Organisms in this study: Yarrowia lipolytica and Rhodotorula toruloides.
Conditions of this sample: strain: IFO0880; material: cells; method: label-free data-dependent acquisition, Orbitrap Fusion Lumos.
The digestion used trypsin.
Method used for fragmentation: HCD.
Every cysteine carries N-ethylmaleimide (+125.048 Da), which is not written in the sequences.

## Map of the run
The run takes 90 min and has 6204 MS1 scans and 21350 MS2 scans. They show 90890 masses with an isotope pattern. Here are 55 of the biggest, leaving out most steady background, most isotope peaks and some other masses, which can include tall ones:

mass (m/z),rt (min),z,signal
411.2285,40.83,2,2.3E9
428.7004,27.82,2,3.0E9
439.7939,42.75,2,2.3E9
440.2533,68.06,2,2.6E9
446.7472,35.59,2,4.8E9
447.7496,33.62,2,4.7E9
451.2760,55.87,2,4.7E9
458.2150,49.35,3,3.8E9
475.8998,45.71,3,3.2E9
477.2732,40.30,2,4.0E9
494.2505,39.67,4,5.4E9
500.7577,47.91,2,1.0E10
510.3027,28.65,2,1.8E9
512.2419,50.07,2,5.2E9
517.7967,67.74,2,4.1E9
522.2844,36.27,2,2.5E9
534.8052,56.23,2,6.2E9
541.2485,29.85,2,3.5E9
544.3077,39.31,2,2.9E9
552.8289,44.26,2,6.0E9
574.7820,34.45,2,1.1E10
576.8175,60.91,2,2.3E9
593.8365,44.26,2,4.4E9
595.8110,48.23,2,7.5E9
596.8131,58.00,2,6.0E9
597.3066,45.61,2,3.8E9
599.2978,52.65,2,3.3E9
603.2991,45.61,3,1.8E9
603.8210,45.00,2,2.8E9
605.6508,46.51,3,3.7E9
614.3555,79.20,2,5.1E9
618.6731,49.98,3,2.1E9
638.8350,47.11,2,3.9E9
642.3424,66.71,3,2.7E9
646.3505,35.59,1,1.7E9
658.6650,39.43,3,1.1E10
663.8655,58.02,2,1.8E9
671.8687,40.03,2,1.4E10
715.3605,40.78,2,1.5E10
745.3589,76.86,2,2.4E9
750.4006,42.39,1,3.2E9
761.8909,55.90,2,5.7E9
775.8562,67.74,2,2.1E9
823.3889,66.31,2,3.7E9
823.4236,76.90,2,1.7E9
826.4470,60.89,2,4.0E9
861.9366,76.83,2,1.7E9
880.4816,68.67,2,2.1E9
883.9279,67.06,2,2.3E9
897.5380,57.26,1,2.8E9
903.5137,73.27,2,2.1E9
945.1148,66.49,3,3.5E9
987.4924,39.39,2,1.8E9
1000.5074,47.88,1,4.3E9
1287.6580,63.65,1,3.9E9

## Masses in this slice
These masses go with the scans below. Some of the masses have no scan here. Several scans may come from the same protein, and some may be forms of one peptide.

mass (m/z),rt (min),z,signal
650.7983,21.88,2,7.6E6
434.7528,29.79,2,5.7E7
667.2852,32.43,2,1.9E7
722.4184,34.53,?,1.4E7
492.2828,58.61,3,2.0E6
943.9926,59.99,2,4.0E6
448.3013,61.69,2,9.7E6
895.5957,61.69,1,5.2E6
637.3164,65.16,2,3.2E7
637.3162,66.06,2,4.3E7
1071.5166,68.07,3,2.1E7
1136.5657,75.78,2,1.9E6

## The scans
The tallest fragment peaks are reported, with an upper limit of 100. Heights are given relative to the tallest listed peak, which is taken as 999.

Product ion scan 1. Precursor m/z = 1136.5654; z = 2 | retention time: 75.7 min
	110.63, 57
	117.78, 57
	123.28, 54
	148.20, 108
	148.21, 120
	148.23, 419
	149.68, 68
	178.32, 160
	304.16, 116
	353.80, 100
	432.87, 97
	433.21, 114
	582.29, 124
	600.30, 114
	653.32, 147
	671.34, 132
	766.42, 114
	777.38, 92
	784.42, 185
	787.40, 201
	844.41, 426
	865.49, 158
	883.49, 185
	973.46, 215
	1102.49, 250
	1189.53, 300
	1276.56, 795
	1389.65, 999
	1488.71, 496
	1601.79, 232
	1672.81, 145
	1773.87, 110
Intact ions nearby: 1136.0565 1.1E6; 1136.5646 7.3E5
Fragment matches:
mz,ion
304.16,y2 +ER
433.21,y3 +E
787.40,y7
844.41,y8 +G
973.46,y9 +E
1102.49,y10 +E
1189.53,y11 +S
1276.56,y12 +S
1389.65,y13 +L
1488.71,y14 +V
1601.79,y15 +L
1672.81,y16 +A
1773.87,y17 +T
600.30,b7
671.34,b8 +A
784.42,b9 +L
883.49,b10 +V
582.29,b7-H2O
653.32,b8-H2O
766.42,b9-H2O
865.49,b10-H2O
Candidates, best first: {"ALGDAATALVLSSEEGPASVEER": "very high, 99%"}

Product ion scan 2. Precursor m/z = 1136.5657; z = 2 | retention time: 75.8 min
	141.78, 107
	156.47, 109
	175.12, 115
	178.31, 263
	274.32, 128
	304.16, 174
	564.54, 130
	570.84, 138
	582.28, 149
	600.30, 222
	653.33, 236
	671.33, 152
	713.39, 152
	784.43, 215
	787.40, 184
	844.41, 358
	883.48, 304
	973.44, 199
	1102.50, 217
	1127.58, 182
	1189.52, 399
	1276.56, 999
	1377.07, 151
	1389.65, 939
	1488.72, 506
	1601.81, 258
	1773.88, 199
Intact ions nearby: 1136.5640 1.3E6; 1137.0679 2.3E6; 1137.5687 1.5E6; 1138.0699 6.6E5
Same precursor as scan 1 and at about the same time. Shared peaks include scan 1's y9, y10, y11, y12, y13, y14, y15 and y17.
Fragment matches:
mz,ion
175.12,y1 +R
304.16,y2 +E
787.40,y7
844.41,y8 +G
973.44,y9 +E
1102.50,y10 +E
1189.52,y11 +S
1276.56,y12 +S
1389.65,y13 +L
1488.72,y14 +V
1601.81,y15 +L
1773.88,y17 +TA
600.30,b7
671.33,b8 +A
784.43,b9 +L
883.48,b10 +V
582.28,b7-H2O
653.33,b8-H2O
1127.58,precursor-H2O++
Candidates, best first: {"ALGDAATALVLSSEEGPASVEER": "very high, 99%"}

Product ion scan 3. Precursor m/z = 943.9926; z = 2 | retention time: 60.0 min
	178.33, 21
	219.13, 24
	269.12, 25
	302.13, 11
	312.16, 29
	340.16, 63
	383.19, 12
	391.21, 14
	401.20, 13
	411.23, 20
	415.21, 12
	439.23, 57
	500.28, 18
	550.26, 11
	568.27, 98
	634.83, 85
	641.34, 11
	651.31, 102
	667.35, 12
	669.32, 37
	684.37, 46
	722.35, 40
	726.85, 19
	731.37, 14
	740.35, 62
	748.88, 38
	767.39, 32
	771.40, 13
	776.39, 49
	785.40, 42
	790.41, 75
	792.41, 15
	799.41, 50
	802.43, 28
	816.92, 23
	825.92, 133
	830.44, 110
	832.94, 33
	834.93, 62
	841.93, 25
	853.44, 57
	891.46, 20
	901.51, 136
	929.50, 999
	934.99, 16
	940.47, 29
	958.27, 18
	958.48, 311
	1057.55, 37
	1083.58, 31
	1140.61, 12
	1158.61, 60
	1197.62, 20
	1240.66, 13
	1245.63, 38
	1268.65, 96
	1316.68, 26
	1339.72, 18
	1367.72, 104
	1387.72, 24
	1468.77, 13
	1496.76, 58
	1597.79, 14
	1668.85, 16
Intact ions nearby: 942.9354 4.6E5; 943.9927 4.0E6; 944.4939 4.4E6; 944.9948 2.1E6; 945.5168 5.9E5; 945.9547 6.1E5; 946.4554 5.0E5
Fragment matches:
mz,ion
219.13,y2 +LS
391.21,y4 +TA
958.48,y11
1057.55,y12 +V
1387.72,y16
500.28,b4
731.37,b7 +SGS
830.44,b8 +V
929.50,b9 +V
1083.58,b11 +PG
1140.61,b12 +G
1197.62,b13 +G
1268.65,b14 +A
634.83,b14++
1367.72,b15 +V
684.37,b15++
1496.76,b16 +E
748.88,b16++
1597.79,b17 +T
799.41,b17++
1668.85,b18 +A
834.93,b18++
891.46,b19++ +L
940.47,y11-H2O
790.41,b17-H2O++
825.92,b18-H2O++
802.43,a8
901.51,a9
1240.66,a14
1339.72,a15
1468.77,a16
934.99,precursor-H2O++
269.12,internal-PGGG
302.13,internal-ETA
340.16,internal-PGGGA
401.20,internal-AVET
415.21,internal-ETAL
439.23,internal-PGGGAV
Candidates, best first: {"RTLESGSVVPGGGAVETALS": "very high, 99%"}

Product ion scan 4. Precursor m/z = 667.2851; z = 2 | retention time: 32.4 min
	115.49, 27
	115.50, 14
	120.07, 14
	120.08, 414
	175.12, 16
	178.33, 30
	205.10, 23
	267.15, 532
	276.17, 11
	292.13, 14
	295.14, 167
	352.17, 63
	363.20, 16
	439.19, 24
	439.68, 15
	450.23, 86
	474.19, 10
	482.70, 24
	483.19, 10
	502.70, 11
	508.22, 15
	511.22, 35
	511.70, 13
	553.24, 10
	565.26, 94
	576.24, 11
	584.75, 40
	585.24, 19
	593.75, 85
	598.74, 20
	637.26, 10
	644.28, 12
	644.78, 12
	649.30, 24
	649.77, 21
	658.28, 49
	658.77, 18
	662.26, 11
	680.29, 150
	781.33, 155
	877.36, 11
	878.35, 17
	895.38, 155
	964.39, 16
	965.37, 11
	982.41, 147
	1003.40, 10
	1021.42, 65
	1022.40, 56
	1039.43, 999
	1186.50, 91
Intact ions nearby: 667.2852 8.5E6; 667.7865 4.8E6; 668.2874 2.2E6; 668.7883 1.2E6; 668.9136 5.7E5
Fragment matches:
mz,ion
175.12,y1 +R
276.17,y2 +T
363.20,y3 +S
450.23,y4 +S
565.26,y5 +D
680.29,y6 +D
781.33,y7 +T
895.38,y8 +N
982.41,y9 +S
1039.43,y10 +G
1186.50,y11 +F
593.75,y11++
295.14,b2 +FF
352.17,b3 +G
553.24,b5 +SN
877.36,y8-H2O
878.35,y8-NH3
439.68,y8-NH3++
965.37,y9-NH3
482.70,y9-H2O++
483.19,y9-NH3++
1021.42,y10-H2O
1022.40,y10-NH3
511.22,y10-H2O++
511.70,y10-NH3++
584.75,y11-H2O++
585.24,y11-NH3++
637.26,b6-NH3
267.15,a2
658.28,precursor-H2O++
658.77,precursor-NH3++
205.10,internal-FG
292.13,internal-FGS
120.08,immonium F
Candidates, best first: {"FFGSNTDDSSTR": "very high, 99%"}

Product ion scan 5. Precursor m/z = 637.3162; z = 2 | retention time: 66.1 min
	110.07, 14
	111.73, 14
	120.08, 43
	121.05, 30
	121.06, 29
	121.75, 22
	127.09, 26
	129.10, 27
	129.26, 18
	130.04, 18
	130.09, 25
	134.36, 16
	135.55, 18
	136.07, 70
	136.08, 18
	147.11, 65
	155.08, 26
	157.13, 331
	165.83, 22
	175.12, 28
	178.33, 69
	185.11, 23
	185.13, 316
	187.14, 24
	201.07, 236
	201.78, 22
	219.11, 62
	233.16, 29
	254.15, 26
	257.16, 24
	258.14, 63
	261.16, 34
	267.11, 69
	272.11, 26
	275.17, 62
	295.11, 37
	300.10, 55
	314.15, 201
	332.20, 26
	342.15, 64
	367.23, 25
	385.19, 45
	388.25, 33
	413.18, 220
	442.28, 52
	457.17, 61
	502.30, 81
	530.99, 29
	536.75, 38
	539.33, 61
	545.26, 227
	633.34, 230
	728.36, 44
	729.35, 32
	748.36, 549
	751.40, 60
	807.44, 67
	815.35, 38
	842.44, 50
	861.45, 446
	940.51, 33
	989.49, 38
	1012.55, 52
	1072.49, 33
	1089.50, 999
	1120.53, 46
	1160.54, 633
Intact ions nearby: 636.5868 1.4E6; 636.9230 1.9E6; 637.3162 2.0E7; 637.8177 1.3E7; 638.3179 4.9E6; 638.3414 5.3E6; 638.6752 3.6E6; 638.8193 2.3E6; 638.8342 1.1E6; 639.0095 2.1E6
Fragment matches:
mz,ion
147.11,y1 +K
275.17,y2 +Q
388.25,y3 +L
502.30,y4 +N
633.34,y5 +M
748.36,y6 +D
861.45,y7 +L
1089.50,y8 +C
545.26,y8++
1160.54,y9 +A
185.13,b2 +IA
413.18,b3 +C
129.10,y1-H2O
130.09,y1-NH3
257.16,y2-H2O
258.14,y2-NH3
536.75,y8-NH3++
157.13,a2
385.19,a3
272.11,internal-AC-CO
300.10,internal-AC
314.15,internal-CL-CO
342.15,internal-CL
457.17,internal-CLD
Candidates, best first: {"IACLDMNLQK": "very high, 99%"}

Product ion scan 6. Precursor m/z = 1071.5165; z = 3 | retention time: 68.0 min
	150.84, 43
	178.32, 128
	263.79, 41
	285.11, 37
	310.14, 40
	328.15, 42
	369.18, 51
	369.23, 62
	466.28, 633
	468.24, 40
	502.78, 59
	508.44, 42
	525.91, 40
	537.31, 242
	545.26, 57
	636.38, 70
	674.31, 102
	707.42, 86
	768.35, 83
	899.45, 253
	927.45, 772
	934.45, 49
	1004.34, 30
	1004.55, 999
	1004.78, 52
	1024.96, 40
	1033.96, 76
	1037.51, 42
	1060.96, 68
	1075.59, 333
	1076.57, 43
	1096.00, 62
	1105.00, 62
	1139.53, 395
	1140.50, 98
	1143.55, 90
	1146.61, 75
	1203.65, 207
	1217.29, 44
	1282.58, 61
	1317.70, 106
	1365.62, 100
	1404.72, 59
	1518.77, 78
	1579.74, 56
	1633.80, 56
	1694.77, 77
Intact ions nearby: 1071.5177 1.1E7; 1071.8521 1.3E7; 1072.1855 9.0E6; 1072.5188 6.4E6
Fragment matches:
mz,ion
369.23,y3 +PPR
466.28,y4 +P
537.31,y5 +A
636.38,y6 +V
707.42,y7 +A
1004.55,y10 +PAE
502.78,y10++
1075.59,y11 +A
1146.61,y12 +A
1203.65,y13 +G
1317.70,y14 +N
1404.72,y15 +S
1518.77,y17 +GG
1633.80,y18 +D
1037.51,y22++
1143.55,y24++ +PD
545.26,b4
674.31,b5 +E
927.45,b8 +GPV
1139.53,b10 +PD
1365.62,b12 +PE
1579.74,b14 +TL
1694.77,b15 +D
1033.96,b20++
1105.00,b22++ +AA
1024.96,b20-H2O++
1060.96,b21-NH3++
1096.00,b22-H2O++
899.45,a8
310.14,internal-PDP
328.15,internal-PET
369.18,internal-APAE
468.24,internal-PAEAV
Candidates, best first: {"RWAMEGPVPDPETLDGGSNGAAPAEAVAPPPR": "very high, 99%"}

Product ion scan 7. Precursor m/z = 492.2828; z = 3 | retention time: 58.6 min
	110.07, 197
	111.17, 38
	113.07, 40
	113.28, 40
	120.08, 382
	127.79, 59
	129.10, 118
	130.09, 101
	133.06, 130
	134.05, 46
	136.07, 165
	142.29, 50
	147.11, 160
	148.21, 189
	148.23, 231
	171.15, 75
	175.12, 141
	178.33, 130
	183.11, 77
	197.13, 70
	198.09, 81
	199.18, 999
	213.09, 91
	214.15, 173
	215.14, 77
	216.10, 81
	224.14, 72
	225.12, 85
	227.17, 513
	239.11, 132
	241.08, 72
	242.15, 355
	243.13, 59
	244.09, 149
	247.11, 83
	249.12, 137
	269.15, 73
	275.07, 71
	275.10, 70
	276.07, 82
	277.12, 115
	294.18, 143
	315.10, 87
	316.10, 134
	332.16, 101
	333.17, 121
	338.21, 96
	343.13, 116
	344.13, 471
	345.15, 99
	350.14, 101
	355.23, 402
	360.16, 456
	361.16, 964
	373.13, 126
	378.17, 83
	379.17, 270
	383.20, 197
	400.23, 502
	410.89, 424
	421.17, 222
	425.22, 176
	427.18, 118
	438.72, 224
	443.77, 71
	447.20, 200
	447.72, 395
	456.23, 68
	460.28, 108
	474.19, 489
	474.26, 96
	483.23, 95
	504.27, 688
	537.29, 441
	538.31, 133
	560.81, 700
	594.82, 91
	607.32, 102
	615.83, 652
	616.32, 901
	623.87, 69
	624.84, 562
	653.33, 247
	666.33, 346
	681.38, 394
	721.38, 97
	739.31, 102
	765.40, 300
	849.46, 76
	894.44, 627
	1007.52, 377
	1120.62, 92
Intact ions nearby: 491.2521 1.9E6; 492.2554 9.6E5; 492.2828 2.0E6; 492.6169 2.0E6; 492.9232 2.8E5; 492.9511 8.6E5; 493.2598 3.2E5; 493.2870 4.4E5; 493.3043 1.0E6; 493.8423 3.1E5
Fragment matches:
mz,ion
175.12,y1 +R
400.23,y4 +PAG
537.29,y5 +H
269.15,y5++
666.33,y6 +E
765.40,y7 +V
383.20,y7++
894.44,y8 +E
447.72,y8++
1007.52,y9 +I
504.27,y9++
1120.62,y10 +L
560.81,y10++
624.84,y11++ +Q
681.38,y12++ +L
227.17,b2 +IL
355.23,b3 +Q
538.31,b9++
438.72,y8-H2O++
615.83,y11-H2O++
616.32,y11-NH3++
338.21,b3-NH3
199.18,a2
214.15,internal-LQ-CO
215.14,internal-IE-CO
225.12,internal-IE-H2O
242.15,internal-LQ
243.13,internal-IE
110.07,immonium H
Candidates, best first: {"ILQLIEVEHPAGR": "very high, 99%"}

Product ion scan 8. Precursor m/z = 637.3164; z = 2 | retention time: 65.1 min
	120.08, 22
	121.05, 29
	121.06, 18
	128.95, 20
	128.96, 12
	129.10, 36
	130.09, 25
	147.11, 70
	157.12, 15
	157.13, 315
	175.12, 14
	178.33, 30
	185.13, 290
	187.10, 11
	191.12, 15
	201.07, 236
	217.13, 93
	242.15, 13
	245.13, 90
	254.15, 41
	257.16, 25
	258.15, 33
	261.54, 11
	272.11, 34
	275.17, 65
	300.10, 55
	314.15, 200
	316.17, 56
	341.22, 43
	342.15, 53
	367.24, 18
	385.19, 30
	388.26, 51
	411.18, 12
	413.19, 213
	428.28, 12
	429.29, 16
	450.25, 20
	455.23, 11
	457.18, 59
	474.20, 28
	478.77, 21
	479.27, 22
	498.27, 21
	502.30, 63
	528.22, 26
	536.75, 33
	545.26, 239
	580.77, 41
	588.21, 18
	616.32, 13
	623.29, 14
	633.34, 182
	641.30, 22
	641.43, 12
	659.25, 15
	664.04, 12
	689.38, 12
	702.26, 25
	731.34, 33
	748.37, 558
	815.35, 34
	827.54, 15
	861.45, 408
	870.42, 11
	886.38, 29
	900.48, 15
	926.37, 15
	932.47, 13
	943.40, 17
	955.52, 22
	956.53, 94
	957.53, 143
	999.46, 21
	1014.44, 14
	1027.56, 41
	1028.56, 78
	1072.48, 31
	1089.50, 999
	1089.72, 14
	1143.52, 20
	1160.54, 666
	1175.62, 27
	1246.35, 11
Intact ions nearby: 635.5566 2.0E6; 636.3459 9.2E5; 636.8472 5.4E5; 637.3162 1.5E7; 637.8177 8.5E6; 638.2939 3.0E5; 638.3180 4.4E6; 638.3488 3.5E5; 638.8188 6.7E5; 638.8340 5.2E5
Same precursor as scan 5. The peaks in common include scan 5's y3, y4, y5, y6, y7, y8, y8++ and y9.
Fragment matches:
mz,ion
147.11,y1 +K
275.17,y2 +Q
388.26,y3 +L
502.30,y4 +N
633.34,y5 +M
748.37,y6 +D
861.45,y7 +L
1089.50,y8 +C
545.26,y8++
1160.54,y9 +A
580.77,y9++
185.13,b2 +IA
413.19,b3 +C
641.30,b5 +LD
886.38,b7 +MN
999.46,b8 +L
129.10,y1-H2O
130.09,y1-NH3
257.16,y2-H2O
258.15,y2-NH3
616.32,y5-NH3
731.34,y6-NH3
1072.48,y8-NH3
536.75,y8-NH3++
1143.52,y9-NH3
623.29,b5-H2O
157.13,a2
385.19,a3
242.15,internal-LQ
272.11,internal-AC-CO
300.10,internal-AC
314.15,internal-CL-CO
342.15,internal-CL
457.18,internal-CLD
474.20,internal-LDMN
528.22,internal-ACLD
Candidates, best first: {"IACLDMNLQK": "very high, 99%"}

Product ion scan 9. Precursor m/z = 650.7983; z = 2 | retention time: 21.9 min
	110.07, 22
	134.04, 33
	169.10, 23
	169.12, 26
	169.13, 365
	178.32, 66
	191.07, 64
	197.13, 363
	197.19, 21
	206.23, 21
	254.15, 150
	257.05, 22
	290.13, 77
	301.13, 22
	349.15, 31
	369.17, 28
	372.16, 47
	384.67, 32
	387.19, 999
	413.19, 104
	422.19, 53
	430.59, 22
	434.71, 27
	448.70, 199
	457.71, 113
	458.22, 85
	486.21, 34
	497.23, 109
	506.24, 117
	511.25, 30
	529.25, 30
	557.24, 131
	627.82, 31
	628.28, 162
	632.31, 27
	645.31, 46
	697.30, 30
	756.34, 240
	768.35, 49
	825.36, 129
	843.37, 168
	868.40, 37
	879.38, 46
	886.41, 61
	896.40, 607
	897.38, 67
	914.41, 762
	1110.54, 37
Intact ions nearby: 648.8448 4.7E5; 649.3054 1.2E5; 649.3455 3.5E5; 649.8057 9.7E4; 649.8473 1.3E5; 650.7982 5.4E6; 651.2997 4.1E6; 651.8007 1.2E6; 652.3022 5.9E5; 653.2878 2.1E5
Fragment matches:
mz,ion
134.04,y1 +D
191.07,y2 +G
290.13,y3 +V
387.19,y4 +P
458.22,y5 +A
372.16,b3 +AYH
486.21,b4 +N
557.24,b5 +A
628.28,b6 +A
756.34,b7 +Q
843.37,b8 +S
422.19,b8++
914.41,b9 +A
457.71,b9++
506.24,b10++ +P
1110.54,b11 +V
369.17,y4-H2O
825.36,b8-H2O
413.19,b8-H2O++
896.40,b9-H2O
897.38,b9-NH3
448.70,b9-H2O++
497.23,b10-H2O++
529.25,a5
886.41,a9
169.10,internal-AP
169.13,internal-PV-CO
197.13,internal-PV
254.15,internal-PVG
301.13,internal-YH
110.07,immonium H
Candidates, best first: {"AYHNAAQSAPVGD": "very high, 99%"}

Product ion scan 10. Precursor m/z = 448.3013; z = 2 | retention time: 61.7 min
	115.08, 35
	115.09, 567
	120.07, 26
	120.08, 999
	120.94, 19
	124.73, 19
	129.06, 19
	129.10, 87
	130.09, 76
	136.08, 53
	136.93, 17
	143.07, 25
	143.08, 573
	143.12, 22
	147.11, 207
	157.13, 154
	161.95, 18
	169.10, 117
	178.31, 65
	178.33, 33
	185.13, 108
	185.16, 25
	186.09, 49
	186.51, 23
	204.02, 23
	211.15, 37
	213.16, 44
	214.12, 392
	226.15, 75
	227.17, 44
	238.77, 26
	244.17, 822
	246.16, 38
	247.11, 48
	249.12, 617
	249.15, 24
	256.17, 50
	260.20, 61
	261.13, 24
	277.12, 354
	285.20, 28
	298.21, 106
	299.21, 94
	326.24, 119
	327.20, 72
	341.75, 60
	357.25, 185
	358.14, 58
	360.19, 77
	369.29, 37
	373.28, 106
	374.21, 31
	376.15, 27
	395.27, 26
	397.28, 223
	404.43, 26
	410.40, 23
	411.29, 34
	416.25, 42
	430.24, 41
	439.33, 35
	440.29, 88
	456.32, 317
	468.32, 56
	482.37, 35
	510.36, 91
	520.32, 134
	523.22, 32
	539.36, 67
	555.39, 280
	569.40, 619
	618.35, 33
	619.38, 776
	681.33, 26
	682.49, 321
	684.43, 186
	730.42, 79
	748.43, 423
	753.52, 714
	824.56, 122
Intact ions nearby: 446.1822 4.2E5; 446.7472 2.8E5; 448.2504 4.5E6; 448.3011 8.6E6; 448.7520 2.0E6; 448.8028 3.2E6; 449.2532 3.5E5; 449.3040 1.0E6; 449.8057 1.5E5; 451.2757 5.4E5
Fragment matches:
mz,ion
147.11,y1 +K
244.17,y2 +P
357.25,y3 +I
456.32,y4 +V
569.40,y5 +L
285.20,y5++
682.49,y6 +L
341.75,y6++
753.52,y7 +A
824.56,y8 +A
143.08,b2 +AA
214.12,b3 +A
327.20,b4 +L
440.29,b5 +L
539.36,b6 +V
129.10,y1-H2O
130.09,y1-NH3
226.15,y2-H2O
115.09,a2
299.21,a4
157.13,internal-AL-CO
185.13,internal-AL
185.16,internal-LV-CO
211.15,internal-IP
213.16,internal-LV
227.17,internal-LL
256.17,internal-AAL
298.21,internal-ALL
326.24,internal-LLV
397.28,internal-ALLV
Candidates, best first: {"AAALLVIPK": "very high, 99%"}

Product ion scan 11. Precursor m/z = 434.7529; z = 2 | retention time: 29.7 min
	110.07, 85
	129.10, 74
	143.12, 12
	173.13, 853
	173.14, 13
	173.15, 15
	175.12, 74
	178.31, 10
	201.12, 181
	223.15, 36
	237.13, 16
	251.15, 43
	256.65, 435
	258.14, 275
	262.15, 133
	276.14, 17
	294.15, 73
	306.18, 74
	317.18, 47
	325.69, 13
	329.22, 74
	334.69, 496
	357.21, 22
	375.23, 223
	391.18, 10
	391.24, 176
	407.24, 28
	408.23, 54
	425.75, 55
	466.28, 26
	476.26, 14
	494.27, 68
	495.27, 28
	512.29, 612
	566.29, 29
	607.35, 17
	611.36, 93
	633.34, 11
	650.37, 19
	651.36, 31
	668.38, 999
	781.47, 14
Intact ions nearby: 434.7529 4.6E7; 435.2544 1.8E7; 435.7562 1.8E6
Fragment matches:
mz,ion
175.12,y1 +R
262.15,y2 +S
375.23,y3 +I
512.29,y4 +H
256.65,y4++
611.36,y5 +V
306.18,y5++
668.38,y6 +G
334.69,y6++
781.47,y7 +L
391.24,y7++
201.12,b2 +SL
258.14,b3 +G
357.21,b4 +V
494.27,b5 +H
607.35,b6 +I
495.27,y4-NH3
650.37,y6-H2O
651.36,y6-NH3
325.69,y6-H2O++
476.26,b5-H2O
173.13,a2
329.22,a4
466.28,a5
425.75,precursor-H2O++
223.15,internal-HI-CO
237.13,internal-VH
251.15,internal-HI
294.15,internal-GVH
407.24,internal-LGVH
110.07,immonium H
Candidates, best first: {"SLGVHISR": "very high, 99%"}

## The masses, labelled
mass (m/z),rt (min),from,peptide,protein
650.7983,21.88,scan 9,AYHNAAQSAPVGD,T-complex protein 1 subunit alpha (A0A0K3CDU1)
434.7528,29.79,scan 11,SLGVHISR,Arf-GAP domain-containing protein (A0A2T0AEI6)
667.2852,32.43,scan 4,FFGSNTDDSSTR,Sodium/hydrogen exchanger family-domain containing protein (A0A2T0A7U1)
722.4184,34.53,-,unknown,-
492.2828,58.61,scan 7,ILQLIEVEHPAGR,T-complex protein 1 subunit alpha (A0A0K3CDU1)
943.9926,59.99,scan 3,RTLESGSVVPGGGAVETALS,T-complex protein 1 subunit alpha (A0A0K3CDU1)
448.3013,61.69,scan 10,AAALLVIPK,T-complex protein 1 subunit alpha (A0A0K3CDU1)
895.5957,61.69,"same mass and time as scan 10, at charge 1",AAALLVIPK,T-complex protein 1 subunit alpha (A0A0K3CDU1)
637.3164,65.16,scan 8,IACLDMNLQK,T-complex protein 1 subunit alpha (A0A0K3CDU1)
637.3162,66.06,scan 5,IACLDMNLQK,T-complex protein 1 subunit alpha (A0A0K3CDU1)
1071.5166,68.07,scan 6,RWAMEGPVPDPETLDGGSNGAAPAEAVAPPPR,Arf-GAP domain-containing protein (A0A2T0AEI6)
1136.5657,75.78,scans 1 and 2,ALGDAATALVLSSEEGPASVEER,Sodium/hydrogen exchanger family-domain containing protein (A0A2T0A7U1)

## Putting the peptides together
- Scans 1, 2 and 4: 2 peptides of Sodium/hydrogen exchanger family-domain containing protein (AAT19DRAFT_15655, A0A2T0A7U1). These scans cover residues 846-857 and 946-968 of its 998 residues.
- Scans 3, 5, 7, 8, 9 and 10: 5 peptides of T-complex protein 1 subunit alpha (FGENESH: predicted gene_7.140, A0A0K3CDU1). These scans cover residues 73-85, 246-255, 413-432, 454-462 and 481-493 of its 560 residues.
- Scans 6 and 11: 2 peptides of Arf-GAP domain-containing protein (AAT19DRAFT_13448, A0A2T0AEI6). These scans cover residues 60-67 and 123-154 of its 415 residues.